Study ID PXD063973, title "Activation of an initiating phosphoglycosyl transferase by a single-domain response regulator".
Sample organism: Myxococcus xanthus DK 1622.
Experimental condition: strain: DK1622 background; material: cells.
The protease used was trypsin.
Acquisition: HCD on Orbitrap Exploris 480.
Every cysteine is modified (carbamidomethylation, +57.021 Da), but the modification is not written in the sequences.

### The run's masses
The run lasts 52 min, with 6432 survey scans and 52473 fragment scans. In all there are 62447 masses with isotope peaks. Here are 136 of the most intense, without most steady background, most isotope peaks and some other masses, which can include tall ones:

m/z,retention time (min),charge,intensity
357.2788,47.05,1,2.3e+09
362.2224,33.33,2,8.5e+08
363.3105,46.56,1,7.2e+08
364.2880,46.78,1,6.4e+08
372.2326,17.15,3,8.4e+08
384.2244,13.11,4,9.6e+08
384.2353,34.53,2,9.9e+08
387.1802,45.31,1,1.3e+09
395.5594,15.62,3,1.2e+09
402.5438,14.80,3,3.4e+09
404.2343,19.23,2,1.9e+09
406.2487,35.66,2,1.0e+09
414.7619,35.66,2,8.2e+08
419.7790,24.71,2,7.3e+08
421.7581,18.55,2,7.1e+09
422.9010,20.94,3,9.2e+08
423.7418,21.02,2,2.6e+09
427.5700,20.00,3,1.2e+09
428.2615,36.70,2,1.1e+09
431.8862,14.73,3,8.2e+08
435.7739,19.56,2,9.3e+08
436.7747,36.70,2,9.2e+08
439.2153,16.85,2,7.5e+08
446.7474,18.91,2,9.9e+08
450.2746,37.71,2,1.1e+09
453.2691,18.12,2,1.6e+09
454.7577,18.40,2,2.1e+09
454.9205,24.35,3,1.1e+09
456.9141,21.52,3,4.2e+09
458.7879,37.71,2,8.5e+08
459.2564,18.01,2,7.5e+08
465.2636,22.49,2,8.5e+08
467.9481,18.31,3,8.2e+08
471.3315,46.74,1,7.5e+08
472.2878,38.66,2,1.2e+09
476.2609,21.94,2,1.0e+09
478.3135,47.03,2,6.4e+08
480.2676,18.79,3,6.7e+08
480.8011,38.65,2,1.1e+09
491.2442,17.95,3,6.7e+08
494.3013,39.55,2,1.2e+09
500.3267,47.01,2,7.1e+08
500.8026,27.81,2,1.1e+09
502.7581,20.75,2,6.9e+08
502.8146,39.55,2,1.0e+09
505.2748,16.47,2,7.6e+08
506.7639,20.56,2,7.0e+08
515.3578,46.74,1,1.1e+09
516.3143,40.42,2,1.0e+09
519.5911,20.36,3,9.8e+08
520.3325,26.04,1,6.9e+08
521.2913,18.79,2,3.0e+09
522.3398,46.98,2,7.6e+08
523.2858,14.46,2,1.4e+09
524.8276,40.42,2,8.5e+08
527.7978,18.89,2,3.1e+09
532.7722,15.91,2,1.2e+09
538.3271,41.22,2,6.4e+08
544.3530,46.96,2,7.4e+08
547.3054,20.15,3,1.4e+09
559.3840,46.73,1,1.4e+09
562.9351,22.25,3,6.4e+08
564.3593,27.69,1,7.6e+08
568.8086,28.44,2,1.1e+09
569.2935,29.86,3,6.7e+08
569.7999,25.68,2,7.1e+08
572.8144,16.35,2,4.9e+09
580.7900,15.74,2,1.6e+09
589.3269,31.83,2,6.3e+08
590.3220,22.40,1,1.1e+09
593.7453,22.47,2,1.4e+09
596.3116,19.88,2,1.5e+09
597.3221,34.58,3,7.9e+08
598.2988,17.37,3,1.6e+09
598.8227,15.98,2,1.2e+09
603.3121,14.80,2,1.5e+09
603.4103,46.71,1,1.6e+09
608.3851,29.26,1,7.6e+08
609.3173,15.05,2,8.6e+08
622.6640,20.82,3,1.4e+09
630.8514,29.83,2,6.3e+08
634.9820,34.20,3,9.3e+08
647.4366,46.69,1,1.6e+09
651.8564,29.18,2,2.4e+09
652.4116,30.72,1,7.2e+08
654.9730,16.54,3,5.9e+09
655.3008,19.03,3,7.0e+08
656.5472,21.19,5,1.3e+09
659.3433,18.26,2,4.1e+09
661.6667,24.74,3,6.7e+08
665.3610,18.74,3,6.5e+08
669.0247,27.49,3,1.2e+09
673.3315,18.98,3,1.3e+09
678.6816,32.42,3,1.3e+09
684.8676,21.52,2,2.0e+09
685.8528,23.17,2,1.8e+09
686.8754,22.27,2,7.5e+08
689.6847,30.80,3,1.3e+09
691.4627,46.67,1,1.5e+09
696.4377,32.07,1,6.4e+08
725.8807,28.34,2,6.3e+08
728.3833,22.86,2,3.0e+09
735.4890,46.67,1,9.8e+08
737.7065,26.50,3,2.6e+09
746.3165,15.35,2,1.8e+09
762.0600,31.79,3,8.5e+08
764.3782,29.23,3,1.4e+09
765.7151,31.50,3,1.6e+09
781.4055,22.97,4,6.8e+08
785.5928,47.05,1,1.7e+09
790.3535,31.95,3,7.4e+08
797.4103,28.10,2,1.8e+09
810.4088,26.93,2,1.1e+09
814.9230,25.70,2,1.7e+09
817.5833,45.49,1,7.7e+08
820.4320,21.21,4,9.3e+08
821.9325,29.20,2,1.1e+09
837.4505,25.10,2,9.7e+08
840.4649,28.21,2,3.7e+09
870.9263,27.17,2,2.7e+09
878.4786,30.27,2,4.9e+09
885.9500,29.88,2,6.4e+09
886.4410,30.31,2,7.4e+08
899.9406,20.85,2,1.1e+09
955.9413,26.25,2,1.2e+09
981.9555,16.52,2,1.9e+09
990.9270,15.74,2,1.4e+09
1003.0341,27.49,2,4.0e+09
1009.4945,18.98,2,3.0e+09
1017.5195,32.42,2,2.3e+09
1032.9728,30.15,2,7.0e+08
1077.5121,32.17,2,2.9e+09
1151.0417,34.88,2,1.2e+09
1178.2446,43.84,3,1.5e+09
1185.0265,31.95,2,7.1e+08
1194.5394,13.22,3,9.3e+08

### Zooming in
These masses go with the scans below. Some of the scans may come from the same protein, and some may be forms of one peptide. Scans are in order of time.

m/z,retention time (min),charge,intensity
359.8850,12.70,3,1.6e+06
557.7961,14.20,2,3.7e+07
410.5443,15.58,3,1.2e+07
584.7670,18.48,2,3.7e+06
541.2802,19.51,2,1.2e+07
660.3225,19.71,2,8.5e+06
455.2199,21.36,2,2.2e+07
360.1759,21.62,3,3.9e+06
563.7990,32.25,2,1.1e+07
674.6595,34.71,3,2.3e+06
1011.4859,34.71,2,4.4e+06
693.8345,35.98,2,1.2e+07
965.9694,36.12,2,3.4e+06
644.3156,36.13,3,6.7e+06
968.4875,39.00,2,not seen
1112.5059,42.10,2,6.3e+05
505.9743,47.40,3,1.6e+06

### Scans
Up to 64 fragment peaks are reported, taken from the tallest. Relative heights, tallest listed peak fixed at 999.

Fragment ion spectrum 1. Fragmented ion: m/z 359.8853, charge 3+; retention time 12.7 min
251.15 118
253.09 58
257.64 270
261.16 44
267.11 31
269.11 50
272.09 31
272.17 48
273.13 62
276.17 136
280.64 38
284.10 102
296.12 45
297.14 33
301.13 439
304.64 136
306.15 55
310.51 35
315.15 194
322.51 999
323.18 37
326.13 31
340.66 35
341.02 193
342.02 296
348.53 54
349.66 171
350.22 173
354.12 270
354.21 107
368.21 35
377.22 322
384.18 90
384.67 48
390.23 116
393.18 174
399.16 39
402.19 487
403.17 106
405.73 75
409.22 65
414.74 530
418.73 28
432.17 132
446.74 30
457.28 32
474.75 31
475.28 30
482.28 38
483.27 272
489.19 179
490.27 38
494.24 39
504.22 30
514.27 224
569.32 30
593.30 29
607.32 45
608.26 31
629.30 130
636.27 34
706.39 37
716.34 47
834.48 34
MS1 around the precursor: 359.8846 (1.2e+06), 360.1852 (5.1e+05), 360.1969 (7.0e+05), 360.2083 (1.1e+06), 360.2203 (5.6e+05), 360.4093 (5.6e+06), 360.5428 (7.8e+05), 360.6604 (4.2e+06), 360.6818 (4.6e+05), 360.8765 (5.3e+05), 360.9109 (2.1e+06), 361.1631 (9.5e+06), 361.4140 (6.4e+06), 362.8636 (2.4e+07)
Fragment assignments:
y8²⁺	418.73
y9²⁺ +L	475.28
b5²⁺	261.16
b7²⁺ +VD	368.21
b8 +V	834.48
parent-NH3³⁺	354.21
ID: KLAAHVDVKP (tentative)
Protein: Histidinol-phosphate aminotransferase (hisC, Q1D556), if the peptide is right

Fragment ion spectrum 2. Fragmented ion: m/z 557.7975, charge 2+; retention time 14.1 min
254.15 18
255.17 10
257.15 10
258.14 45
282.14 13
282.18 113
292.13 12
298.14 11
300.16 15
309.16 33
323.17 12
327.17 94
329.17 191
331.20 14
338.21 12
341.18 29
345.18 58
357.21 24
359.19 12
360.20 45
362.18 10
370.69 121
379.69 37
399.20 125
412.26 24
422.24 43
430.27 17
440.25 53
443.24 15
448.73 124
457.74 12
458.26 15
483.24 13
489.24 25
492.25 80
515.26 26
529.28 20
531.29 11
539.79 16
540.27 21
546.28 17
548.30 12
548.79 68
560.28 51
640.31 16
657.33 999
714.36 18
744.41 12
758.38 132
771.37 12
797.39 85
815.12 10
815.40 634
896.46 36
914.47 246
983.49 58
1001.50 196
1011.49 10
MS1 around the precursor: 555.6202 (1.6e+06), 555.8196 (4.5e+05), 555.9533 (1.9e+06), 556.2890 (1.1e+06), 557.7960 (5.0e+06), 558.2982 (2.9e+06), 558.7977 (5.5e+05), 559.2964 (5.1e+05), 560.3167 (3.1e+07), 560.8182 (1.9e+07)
Fragment assignments:
y3 +NAR	360.20
y4 +E	489.24
y5 +A	560.28
y6 +P	657.33
y6²⁺	329.17
y7 +T	758.38
y7²⁺	379.69
y8 +G	815.40
y9 +V	914.47
y9²⁺	457.74
y10 +S	1001.50
b4	357.21
b5 +T	458.26
y6-NH3	640.31
y7-H2O²⁺	370.69
y8-H2O	797.39
y8-H2O²⁺	399.20
y9-H2O	896.46
y9-H2O²⁺	448.73
y10-H2O	983.49
y10-H2O²⁺	492.25
b3-H2O	282.18
b5-H2O	440.25
a5	430.27
parent-H2O²⁺	548.79
internal-VGT	258.14
internal-PAE	298.14
internal-GTPA	327.17
internal-SVGT	345.18
ID: ISVGTPAENAR (confident)
Protein: Histidinol-phosphate aminotransferase (hisC, Q1D556)

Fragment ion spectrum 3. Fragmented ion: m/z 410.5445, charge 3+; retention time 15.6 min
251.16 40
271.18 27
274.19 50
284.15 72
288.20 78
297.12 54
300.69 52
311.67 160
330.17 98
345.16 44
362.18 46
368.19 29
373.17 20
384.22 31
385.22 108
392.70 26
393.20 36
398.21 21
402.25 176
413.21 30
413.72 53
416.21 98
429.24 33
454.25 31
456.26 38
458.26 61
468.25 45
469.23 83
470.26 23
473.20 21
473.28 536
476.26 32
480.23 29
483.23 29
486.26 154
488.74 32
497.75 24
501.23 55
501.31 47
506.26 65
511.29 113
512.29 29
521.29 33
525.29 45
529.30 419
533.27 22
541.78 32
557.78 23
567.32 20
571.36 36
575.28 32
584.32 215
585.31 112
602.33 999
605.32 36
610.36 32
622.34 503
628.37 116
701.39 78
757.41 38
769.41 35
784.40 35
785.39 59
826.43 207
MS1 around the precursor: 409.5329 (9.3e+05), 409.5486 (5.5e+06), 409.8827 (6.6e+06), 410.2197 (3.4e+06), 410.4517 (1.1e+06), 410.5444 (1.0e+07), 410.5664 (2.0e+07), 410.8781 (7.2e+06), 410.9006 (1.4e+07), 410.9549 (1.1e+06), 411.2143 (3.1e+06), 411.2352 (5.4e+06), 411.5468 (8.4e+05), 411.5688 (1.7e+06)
Fragment assignments:
y2 +VR	274.19
y4 +NH	525.29
y5 +P	622.34
y5²⁺	311.67
y6 +F	769.41
y7 +G	826.43
y7²⁺	413.72
y9²⁺ +GQ	506.26
y10²⁺ +A	541.78
y5-NH3	605.32
y8-NH3²⁺	469.23
y9-NH3²⁺	497.75
y10-NH3²⁺	533.27
ID: FAGQGFPNHVR (confident)
Protein: Histidinol-phosphate aminotransferase (hisC, Q1D556)

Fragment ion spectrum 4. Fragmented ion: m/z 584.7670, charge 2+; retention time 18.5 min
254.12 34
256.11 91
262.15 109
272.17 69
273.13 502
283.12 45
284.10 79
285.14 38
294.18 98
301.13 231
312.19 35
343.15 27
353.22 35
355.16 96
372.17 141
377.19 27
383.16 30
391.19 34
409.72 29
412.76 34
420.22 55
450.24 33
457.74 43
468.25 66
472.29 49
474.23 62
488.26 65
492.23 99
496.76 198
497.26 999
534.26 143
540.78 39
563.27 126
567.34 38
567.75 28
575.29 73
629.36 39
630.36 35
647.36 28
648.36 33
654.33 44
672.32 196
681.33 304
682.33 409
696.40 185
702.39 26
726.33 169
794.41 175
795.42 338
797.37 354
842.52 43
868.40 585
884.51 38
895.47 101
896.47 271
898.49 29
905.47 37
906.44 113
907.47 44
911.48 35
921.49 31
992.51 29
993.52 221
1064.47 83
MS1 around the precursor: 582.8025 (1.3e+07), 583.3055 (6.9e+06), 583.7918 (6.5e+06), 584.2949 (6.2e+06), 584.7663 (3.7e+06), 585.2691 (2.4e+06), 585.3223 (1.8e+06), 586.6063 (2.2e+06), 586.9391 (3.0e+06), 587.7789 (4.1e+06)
Fragment assignments:
y3 +EDK	391.19
y4 +T	492.23
y5 +A	563.27
y6 +Y	726.33
y7 +A	797.37
y8 +A	868.40
b2 +NW	301.13
b3 +A	372.17
b2-H2O	283.12
b2-NH3	284.10
a2	273.13
ID: NWAAYATEDK (confident)
Protein: Peptidase, M3 (Thimet oligopeptidase) family (MXAN_5836, Q1D050)

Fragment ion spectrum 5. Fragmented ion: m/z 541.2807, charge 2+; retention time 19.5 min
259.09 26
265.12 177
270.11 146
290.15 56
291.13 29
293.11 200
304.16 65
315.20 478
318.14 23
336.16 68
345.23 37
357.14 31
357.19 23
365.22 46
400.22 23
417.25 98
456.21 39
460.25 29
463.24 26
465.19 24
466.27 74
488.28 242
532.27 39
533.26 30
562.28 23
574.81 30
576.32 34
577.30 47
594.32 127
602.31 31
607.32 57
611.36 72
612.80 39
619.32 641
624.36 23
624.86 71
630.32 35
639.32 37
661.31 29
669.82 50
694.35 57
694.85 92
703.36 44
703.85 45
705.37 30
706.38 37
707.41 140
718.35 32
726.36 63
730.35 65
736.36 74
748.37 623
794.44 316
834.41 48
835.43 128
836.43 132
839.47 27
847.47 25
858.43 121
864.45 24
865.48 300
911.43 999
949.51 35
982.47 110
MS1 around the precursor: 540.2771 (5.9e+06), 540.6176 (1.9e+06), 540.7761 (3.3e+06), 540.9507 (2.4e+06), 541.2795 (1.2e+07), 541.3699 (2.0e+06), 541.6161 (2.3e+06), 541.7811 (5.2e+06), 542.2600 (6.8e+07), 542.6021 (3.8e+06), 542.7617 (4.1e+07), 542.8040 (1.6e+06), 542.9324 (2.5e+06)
Fragment assignments:
y3 +FAK	365.22
y4 +T	466.27
y5 +Q	594.32
y6 +L	707.41
y7 +S	794.44
y8 +A	865.48
y5-H2O	576.32
y5-NH3	577.30
y8-H2O	847.47
y9-NH3	949.51
b3-H2O	270.11
b4-H2O	357.14
parent-H2O²⁺	532.27
ID: DTASLQTFAK (confident)
Protein: Peptidase, M3 (Thimet oligopeptidase) family (MXAN_5836, Q1D050)
Likely interfering peptide: TAYEMALER, 2+, precursor 542.26. Ions: y2 304.16, b3 336.16, y3 417.25, y4 488.28, y5 619.32, y6 748.37, y7 911.43, y8 982.47

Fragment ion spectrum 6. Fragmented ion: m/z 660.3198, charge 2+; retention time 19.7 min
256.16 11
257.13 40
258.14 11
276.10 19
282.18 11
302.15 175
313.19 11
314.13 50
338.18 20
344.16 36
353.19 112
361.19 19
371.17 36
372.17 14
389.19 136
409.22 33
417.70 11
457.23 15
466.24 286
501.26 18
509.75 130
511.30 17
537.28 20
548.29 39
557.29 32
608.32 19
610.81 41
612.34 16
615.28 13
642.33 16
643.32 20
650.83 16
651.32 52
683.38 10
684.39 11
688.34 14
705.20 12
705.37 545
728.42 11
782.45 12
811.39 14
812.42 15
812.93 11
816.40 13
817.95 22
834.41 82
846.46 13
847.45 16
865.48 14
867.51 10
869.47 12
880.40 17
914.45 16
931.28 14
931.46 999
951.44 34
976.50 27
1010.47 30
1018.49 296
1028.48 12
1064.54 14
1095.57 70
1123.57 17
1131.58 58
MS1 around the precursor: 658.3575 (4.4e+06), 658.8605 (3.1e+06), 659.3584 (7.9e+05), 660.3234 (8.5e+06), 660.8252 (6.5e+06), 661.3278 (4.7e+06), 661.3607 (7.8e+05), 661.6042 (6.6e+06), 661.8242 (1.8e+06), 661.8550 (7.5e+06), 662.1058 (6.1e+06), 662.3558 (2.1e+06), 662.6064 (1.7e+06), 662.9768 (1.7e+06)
Fragment assignments:
y2 +YR	338.18
y3 +A	409.22
y4 +Q	537.28
y5 +A	608.32
y6 +P	705.37
y6²⁺	353.19
y7 +E	834.41
y7²⁺	417.70
y8 +P	931.46
y8²⁺	466.24
y9 +S	1018.49
y9²⁺	509.75
y10 +L	1131.58
b3 +GML	302.15
b4 +S	389.19
b6 +PE	615.28
y6-NH3	688.34
y7-H2O	816.40
y8-H2O²⁺	457.23
y10-H2O²⁺	557.29
b4-H2O	371.17
a4	361.19
parent-H2O²⁺	651.32
internal-SPE	314.13
ID: GMLSPEPAQAYR (fairly confident)
Protein: Peptidase, M3 (Thimet oligopeptidase) family (MXAN_5836, Q1D050)

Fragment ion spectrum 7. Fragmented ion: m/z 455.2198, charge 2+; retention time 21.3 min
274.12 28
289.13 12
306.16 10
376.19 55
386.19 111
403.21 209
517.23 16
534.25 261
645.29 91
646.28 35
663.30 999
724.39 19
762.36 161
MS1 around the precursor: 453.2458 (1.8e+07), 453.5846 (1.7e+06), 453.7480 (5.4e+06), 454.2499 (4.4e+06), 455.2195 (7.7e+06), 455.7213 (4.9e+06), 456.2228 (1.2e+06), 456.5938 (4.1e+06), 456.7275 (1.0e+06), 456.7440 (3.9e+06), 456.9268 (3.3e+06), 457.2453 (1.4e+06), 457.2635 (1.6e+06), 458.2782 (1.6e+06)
Fragment assignments:
y2 +MR	306.16
y3 +P	403.21
y4 +M	534.25
y5 +E	663.30
y6 +V	762.36
b3 +FVE	376.19
y2-NH3	289.13
y3-NH3	386.19
y4-NH3	517.23
y5-H2O	645.29
ID: FVEMPMR (confident)
Protein: Histidinol-phosphate aminotransferase (hisC, Q1D556)

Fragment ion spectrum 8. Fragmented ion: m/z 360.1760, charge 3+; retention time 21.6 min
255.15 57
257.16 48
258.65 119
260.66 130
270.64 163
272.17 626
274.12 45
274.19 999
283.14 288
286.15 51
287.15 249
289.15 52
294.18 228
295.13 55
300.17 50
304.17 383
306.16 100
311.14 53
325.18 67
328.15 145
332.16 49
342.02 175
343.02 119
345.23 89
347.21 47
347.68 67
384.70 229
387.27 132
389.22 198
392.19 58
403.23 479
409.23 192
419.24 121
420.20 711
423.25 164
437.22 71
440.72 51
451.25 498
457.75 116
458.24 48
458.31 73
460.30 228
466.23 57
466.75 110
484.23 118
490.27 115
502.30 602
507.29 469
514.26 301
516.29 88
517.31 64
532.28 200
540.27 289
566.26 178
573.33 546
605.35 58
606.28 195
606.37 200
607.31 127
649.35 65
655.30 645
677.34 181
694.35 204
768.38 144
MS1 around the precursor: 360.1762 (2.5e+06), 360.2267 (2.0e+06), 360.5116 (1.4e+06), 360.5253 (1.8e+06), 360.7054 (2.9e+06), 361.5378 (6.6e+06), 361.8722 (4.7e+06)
Fragment assignments:
y2 +PR	272.17
y3 +H	409.23
y4 +M	540.27
y4²⁺	270.64
y5 +D	655.30
y5²⁺	328.15
y6 +L	768.38
y6²⁺	384.70
y7²⁺ +Y	466.23
b2 +FY	311.14
y2-NH3	255.15
a2	283.14
internal-YLD	392.19
ID: FYLDMHPR (confident)
Protein: Peptidase, M3 (Thimet oligopeptidase) family (MXAN_5836, Q1D050)

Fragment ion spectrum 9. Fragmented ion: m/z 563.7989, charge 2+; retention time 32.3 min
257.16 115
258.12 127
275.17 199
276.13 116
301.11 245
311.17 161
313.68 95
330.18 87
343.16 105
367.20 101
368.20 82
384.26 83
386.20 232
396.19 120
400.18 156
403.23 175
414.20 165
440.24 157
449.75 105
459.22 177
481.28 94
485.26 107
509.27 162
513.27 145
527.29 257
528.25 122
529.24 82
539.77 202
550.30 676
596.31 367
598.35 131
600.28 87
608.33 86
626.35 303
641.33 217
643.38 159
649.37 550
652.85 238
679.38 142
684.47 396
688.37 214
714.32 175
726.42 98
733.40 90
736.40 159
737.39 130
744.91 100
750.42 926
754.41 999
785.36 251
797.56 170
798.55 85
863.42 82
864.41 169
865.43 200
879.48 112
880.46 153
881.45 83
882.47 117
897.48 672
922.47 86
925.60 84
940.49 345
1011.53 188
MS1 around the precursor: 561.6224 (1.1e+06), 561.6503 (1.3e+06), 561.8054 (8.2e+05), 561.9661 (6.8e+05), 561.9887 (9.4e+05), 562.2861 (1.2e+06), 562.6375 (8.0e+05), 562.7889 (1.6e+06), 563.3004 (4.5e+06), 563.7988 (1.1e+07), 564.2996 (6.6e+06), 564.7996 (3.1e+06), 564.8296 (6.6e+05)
Fragment assignments:
y2 +QK	275.17
y3 +Q	403.23
y4 +F	550.30
y5 +V	649.37
y6 +T	750.42
y7 +F	897.48
y2-H2O	257.16
y3-NH3	386.20
y6-NH3²⁺	367.20
y7-H2O	879.48
y7-NH3	880.46
y7-H2O²⁺	440.24
b4-H2O	459.22
ID: DLFTVFQQK picked at isotope +1 (fairly confident)
Protein: Peptidase, M3 (Thimet oligopeptidase) family (MXAN_5836, Q1D050)

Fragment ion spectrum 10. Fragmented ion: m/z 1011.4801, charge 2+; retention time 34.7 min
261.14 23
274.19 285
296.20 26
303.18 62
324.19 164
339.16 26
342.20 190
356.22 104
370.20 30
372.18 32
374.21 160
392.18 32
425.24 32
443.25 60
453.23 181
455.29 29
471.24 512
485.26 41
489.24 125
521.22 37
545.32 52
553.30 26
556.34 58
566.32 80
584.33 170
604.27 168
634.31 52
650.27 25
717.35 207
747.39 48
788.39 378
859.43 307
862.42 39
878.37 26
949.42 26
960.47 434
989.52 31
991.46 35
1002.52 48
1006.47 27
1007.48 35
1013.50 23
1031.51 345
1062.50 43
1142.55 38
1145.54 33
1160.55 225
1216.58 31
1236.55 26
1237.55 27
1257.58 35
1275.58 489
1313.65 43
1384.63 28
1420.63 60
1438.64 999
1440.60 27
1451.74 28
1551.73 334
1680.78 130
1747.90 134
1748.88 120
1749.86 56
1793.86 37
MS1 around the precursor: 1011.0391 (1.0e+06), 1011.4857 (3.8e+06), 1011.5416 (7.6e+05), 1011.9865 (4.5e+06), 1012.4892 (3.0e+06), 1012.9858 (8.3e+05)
Fragment assignments:
y3 +GAR	303.18
y4 +A	374.21
y5 +D	489.24
y6 +D	604.27
y7 +L	717.35
y8 +A	788.39
y9 +A	859.43
y10 +T	960.47
y11 +A	1031.51
y12 +E	1160.55
y13 +D	1275.58
y14 +Y	1438.64
y15 +I	1551.73
y16 +E	1680.78
y17 +L	1793.86
b3 +EVL	342.20
b4 +E	471.24
b5 +I	584.33
b6 +Y	747.39
b7 +D	862.42
b8 +E	991.46
b9 +A	1062.50
y11-H2O	1013.50
y12-H2O	1142.55
y13-H2O	1257.58
y14-H2O	1420.63
b3-H2O	324.19
b4-H2O	453.23
b5-H2O	566.32
b10-H2O	1145.54
b11-H2O	1216.58
a4	443.25
a5	556.34
internal-LEI	356.22
internal-IYD	392.18
internal-VLEI	455.29
internal-EIYD	521.22
ID: EVLEIYDEATAALDDAGAR (tentative) / EVLELYDEATAALDDAGAR (tentative)
I/L variants: identical fragment masses.
Protein: Peptidase, M3 (Thimet oligopeptidase) family (MXAN_5836, Q1D050)

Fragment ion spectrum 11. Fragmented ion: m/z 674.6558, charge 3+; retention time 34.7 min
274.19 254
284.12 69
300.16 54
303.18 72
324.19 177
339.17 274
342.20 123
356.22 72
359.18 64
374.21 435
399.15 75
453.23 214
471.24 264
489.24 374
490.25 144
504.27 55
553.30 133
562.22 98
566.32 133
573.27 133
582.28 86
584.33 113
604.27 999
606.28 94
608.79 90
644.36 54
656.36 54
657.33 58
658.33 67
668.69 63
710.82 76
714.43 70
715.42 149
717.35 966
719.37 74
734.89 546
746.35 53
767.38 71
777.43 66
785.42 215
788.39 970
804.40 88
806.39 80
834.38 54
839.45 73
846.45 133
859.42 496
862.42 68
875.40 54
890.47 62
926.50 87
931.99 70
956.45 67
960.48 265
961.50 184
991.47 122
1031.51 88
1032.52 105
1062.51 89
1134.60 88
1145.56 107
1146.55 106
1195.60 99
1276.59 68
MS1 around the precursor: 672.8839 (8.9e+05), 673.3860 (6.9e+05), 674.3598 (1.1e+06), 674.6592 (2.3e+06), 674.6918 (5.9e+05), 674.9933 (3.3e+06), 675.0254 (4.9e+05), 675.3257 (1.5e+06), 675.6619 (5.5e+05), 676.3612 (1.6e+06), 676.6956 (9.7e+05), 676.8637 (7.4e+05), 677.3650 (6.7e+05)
Fragment assignments:
y3 +GAR	303.18
y4 +A	374.21
y5 +D	489.24
y6 +D	604.27
y7 +L	717.35
y7²⁺	359.18
y8 +A	788.39
y9 +A	859.42
y10 +T	960.48
y11 +A	1031.51
b3 +EVL	342.20
b4 +E	471.24
b5 +I	584.33
b7 +YD	862.42
b8 +E	991.47
b9 +A	1062.51
y14-H2O²⁺	710.82
y15-H2O²⁺	767.38
b3-H2O	324.19
b4-H2O	453.23
b5-H2O	566.32
internal-ALD	300.16
internal-LEI	356.22
ID: EVLEIYDEATAALDDAGAR (tentative) / EVLELYDEATAALDDAGAR (tentative)
I/L variants: identical fragment masses.
Protein: Peptidase, M3 (Thimet oligopeptidase) family (MXAN_5836, Q1D050)

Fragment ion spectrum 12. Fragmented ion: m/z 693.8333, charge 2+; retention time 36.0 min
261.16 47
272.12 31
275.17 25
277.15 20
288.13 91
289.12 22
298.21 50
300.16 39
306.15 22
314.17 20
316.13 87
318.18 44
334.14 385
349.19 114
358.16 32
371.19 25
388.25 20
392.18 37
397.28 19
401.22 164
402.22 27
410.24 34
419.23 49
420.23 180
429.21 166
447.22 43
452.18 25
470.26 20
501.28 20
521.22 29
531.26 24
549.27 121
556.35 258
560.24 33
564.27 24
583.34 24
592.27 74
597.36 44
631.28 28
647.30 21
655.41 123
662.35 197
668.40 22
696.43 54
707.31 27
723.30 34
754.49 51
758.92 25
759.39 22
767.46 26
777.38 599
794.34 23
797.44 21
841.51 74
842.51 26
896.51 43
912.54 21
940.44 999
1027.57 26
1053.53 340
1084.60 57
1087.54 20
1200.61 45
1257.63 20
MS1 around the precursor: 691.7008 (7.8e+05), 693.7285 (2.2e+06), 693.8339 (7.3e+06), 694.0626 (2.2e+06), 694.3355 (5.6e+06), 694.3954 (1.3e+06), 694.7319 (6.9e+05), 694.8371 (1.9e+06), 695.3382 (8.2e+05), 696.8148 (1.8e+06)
Fragment assignments:
y3 +MAK	349.19
y4 +A	420.23
y5 +E	549.27
y6 +L	662.35
y7 +D	777.38
y8 +Y	940.44
y9 +L	1053.53
b3 +EGF	334.14
b4 +L	447.22
y4-H2O	402.22
y5-H2O	531.26
b3-H2O	316.13
b6-H2O	707.31
a3	306.15
a4	419.23
internal-FL	261.16
internal-LY	277.15
internal-LEA	314.17
internal-GFL	318.18
internal-DLE	358.16
internal-LYD	392.18
internal-YDLE	521.22
ID: EGFLYDLEAMAK (confident)
Protein: Histidinol-phosphate aminotransferase (hisC, Q1D556)
Likely interfering peptide: LLAVEAVAEVGDASVVPALQK, 3+, precursor 693.73. Ions: y2 275.17, b3 298.21, y3 388.25, b4 397.28, y5 556.35, b6 597.36, y6 655.41, b7 696.43, y7 754.49, y8 841.51, b9 896.51, y10 1027.57, y11 1084.60

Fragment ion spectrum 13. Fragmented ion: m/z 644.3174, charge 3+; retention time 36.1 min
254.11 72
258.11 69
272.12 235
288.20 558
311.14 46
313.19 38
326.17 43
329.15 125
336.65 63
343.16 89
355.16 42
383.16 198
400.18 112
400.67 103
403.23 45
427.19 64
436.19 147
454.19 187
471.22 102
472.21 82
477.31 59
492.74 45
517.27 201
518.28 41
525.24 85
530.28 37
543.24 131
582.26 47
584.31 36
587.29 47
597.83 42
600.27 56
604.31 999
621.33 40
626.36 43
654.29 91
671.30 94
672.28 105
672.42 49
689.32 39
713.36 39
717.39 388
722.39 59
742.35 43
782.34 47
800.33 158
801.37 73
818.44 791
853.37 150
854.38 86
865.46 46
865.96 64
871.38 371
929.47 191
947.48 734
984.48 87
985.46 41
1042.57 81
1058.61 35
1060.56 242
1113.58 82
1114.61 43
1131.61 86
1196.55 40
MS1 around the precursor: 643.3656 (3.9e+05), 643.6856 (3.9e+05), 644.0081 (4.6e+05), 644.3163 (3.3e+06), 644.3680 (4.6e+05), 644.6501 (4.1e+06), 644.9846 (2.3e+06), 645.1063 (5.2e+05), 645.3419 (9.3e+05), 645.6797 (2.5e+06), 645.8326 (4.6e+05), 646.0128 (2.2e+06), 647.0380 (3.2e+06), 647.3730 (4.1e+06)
Fragment assignments:
y2 +IR	288.20
y3 +D	403.23
y4 +N	517.27
y5 +S	604.31
y6 +L	717.39
y7 +T	818.44
y8 +E	947.48
y9 +L	1060.56
y10 +A	1131.61
b3 +EAA	272.12
b5 +EA	472.21
b6 +A	543.24
b7 +E	672.28
b8 +Q	800.33
b9 +A	871.38
b10 +L	984.48
y5-NH3	587.29
y8-H2O	929.47
y9-H2O	1042.57
y10-H2O	1113.58
y11-H2O²⁺	621.33
b3-H2O	254.11
b4-H2O	383.16
b5-H2O	454.19
b6-H2O	525.24
b8-H2O	782.34
b9-H2O	853.37
b12-H2O	1196.55
internal-EQ	258.11
internal-AEQ-H2O	311.14
internal-QAL	313.19
internal-AEQ	329.15
internal-NDI	343.16
internal-AAEQ	400.18
ID: EAAEAAEQALETLSNDIR (confident)
Protein: Peptidase, M3 (Thimet oligopeptidase) family (MXAN_5836, Q1D050)

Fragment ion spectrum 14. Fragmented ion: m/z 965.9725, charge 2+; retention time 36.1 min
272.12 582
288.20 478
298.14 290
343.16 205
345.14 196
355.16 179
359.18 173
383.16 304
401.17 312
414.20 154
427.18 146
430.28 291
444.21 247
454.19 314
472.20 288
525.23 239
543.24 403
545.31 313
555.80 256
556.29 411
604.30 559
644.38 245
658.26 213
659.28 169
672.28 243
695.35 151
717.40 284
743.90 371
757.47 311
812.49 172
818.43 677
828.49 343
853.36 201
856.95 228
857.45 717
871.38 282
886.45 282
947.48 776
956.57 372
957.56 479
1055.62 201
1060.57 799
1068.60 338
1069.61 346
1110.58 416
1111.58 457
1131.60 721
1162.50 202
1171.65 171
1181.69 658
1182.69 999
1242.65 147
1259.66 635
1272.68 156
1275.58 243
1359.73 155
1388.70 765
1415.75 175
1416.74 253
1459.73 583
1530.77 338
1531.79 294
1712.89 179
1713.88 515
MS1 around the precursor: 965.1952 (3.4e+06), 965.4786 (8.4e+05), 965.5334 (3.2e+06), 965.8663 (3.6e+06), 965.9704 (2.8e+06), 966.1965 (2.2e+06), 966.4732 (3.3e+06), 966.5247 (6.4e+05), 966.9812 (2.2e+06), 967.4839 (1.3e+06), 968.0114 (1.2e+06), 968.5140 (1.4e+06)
Same neutral mass as scan 13, in a different charge state and at about the same time. The peaks in common include scan 13's b9, y2, y5, y6, y7, y8, y9 and y10.
Fragment assignments:
y2 +IR	288.20
y5 +SND	604.30
y6 +L	717.40
y7 +T	818.43
y8 +E	947.48
y9 +L	1060.57
y10 +A	1131.60
y11 +Q	1259.66
y12 +E	1388.70
y13 +A	1459.73
y14 +A	1530.77
b3 +EAA	272.12
b4 +E	401.17
b5 +A	472.20
b6 +A	543.24
b7 +E	672.28
b9 +QA	871.38
b4-H2O	383.16
b5-H2O	454.19
b6-H2O	525.23
b9-H2O	853.36
a5	444.21
internal-NDI	343.16
ID: EAAEAAEQALETLSNDIR (confident)
Protein: Peptidase, M3 (Thimet oligopeptidase) family (MXAN_5836, Q1D050)
Likely interfering peptide: KLITDLQAQGIPAEGSTDVQALVDLAAR, 3+, precursor 965.20. Ions: y4 430.28, y5 545.31, b7 812.49, y8 828.49, y10 1055.62, b10 1068.60, b11 1181.69, y14 1415.75, y17 1712.89

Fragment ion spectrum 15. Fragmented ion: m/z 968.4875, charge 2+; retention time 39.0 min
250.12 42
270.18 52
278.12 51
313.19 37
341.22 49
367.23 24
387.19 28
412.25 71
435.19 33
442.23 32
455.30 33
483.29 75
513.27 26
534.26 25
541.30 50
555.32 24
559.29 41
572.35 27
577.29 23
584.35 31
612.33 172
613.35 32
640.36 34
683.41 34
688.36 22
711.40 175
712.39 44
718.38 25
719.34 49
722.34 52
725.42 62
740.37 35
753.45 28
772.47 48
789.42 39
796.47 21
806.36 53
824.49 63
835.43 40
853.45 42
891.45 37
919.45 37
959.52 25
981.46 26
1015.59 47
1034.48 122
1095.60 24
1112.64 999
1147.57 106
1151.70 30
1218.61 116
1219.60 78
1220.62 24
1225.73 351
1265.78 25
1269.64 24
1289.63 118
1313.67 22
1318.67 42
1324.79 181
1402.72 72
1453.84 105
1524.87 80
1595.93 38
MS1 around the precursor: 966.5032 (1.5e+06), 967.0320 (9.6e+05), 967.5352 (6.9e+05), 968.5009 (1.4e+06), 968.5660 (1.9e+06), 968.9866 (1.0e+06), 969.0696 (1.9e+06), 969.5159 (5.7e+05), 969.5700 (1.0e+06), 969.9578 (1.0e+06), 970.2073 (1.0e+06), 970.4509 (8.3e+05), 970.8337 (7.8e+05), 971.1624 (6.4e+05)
Fragment assignments:
y7	719.34
y8 +S	806.36
y9 +L	919.45
y10 +D	1034.48
y11 +L	1147.57
y12 +A	1218.61
y13 +A	1289.63
y14 +L	1402.72
b4	435.19
b5 +V	534.26
b7 +LA	718.38
b8 +A	789.42
ID: GVYDVLAALDLSGEDAATR (confident)
Protein: Peptidase, M3 (Thimet oligopeptidase) family (MXAN_5836, Q1D050)
Likely interfering peptide: GLVAAAEVLPGSVSLGNLIR, 2+, precursor 968.56. Ions: b3 270.18, b4 341.22, b6 483.29, y5 572.35, b7 612.33, b8 711.40, y7 772.47, b9 824.49, y10 1015.59, y11 1112.64, y12 1225.73, y14 1453.84

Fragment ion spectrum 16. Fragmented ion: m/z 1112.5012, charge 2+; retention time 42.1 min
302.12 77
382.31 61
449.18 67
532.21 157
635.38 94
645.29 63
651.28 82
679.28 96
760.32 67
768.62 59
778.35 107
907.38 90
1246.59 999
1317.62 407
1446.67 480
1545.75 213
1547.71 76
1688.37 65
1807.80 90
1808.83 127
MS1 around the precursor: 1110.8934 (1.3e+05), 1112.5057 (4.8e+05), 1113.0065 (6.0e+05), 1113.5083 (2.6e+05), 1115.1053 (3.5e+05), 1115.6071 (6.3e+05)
Fragment assignments:
y10	1246.59
y11 +A	1317.62
y12 +E	1446.67
y13 +V	1545.75
y15 +DF	1807.80
b4	532.21
b5 +F	679.28
b6 +V	778.35
b7 +E	907.38
b6-H2O	760.32
a5	651.28
internal-WD	302.12
ID: TEWDFVEAPSQMLEEWAR (fairly confident)
Protein: Peptidase, M3 (Thimet oligopeptidase) family (MXAN_5836, Q1D050)

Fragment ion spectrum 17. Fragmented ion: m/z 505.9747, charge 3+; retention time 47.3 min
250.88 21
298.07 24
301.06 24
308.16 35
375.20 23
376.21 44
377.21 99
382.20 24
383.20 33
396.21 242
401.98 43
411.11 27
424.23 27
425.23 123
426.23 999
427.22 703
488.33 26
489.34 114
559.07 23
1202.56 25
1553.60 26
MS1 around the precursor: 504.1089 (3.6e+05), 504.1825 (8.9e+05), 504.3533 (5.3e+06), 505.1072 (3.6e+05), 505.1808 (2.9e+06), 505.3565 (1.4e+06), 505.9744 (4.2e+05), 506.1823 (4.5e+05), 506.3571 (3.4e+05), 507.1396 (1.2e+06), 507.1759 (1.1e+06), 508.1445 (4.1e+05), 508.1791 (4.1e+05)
Fragment assignments: nothing assigned
ID: not identified

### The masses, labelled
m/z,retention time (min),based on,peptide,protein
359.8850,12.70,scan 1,KLAAHVDVKP (uncertain),"hisC, if the peptide is right"
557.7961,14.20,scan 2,ISVGTPAENAR,hisC
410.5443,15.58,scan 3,FAGQGFPNHVR,hisC
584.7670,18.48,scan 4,NWAAYATEDK,"Peptidase, M3 (Thimet oligopeptidase) family (Q1D050)"
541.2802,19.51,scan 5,DTASLQTFAK,"Peptidase, M3 (Thimet oligopeptidase) family (Q1D050)"
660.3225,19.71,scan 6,GMLSPEPAQAYR,"Peptidase, M3 (Thimet oligopeptidase) family (Q1D050)"
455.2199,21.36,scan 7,FVEMPMR,hisC
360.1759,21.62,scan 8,FYLDMHPR,"Peptidase, M3 (Thimet oligopeptidase) family (Q1D050)"
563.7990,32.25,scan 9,DLFTVFQQK picked at isotope +1,"Peptidase, M3 (Thimet oligopeptidase) family (Q1D050)"
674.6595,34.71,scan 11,EVLEIYDEATAALDDAGAR (I or L uncertain),"Peptidase, M3 (Thimet oligopeptidase) family (Q1D050)"
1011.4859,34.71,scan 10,EVLEIYDEATAALDDAGAR (I or L uncertain),"Peptidase, M3 (Thimet oligopeptidase) family (Q1D050)"
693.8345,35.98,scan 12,EGFLYDLEAMAK,hisC
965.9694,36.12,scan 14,EAAEAAEQALETLSNDIR,"Peptidase, M3 (Thimet oligopeptidase) family (Q1D050)"
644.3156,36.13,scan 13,EAAEAAEQALETLSNDIR,"Peptidase, M3 (Thimet oligopeptidase) family (Q1D050)"
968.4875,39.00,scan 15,GVYDVLAALDLSGEDAATR,"Peptidase, M3 (Thimet oligopeptidase) family (Q1D050)"
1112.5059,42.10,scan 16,TEWDFVEAPSQMLEEWAR,"Peptidase, M3 (Thimet oligopeptidase) family (Q1D050)"
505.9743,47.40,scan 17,unknown,-

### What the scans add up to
- Scans 2, 3, 7 and 12: 4 peptides of Histidinol-phosphate aminotransferase (hisC, Q1D556). These scans cover residues 131-149 and 332-353 of its 363 residues. Scan 1 may belong here too.
- Scans 4, 5, 6, 8, 9, 10, 11, 13, 14, 15 and 16: 9 peptides of Peptidase, M3 (Thimet oligopeptidase) family (MXAN_5836, Q1D050). These scans cover residues 86-104, 119-136, 140-158, 293-302, 423-430, 504-531 and 630-650 of its 687 residues.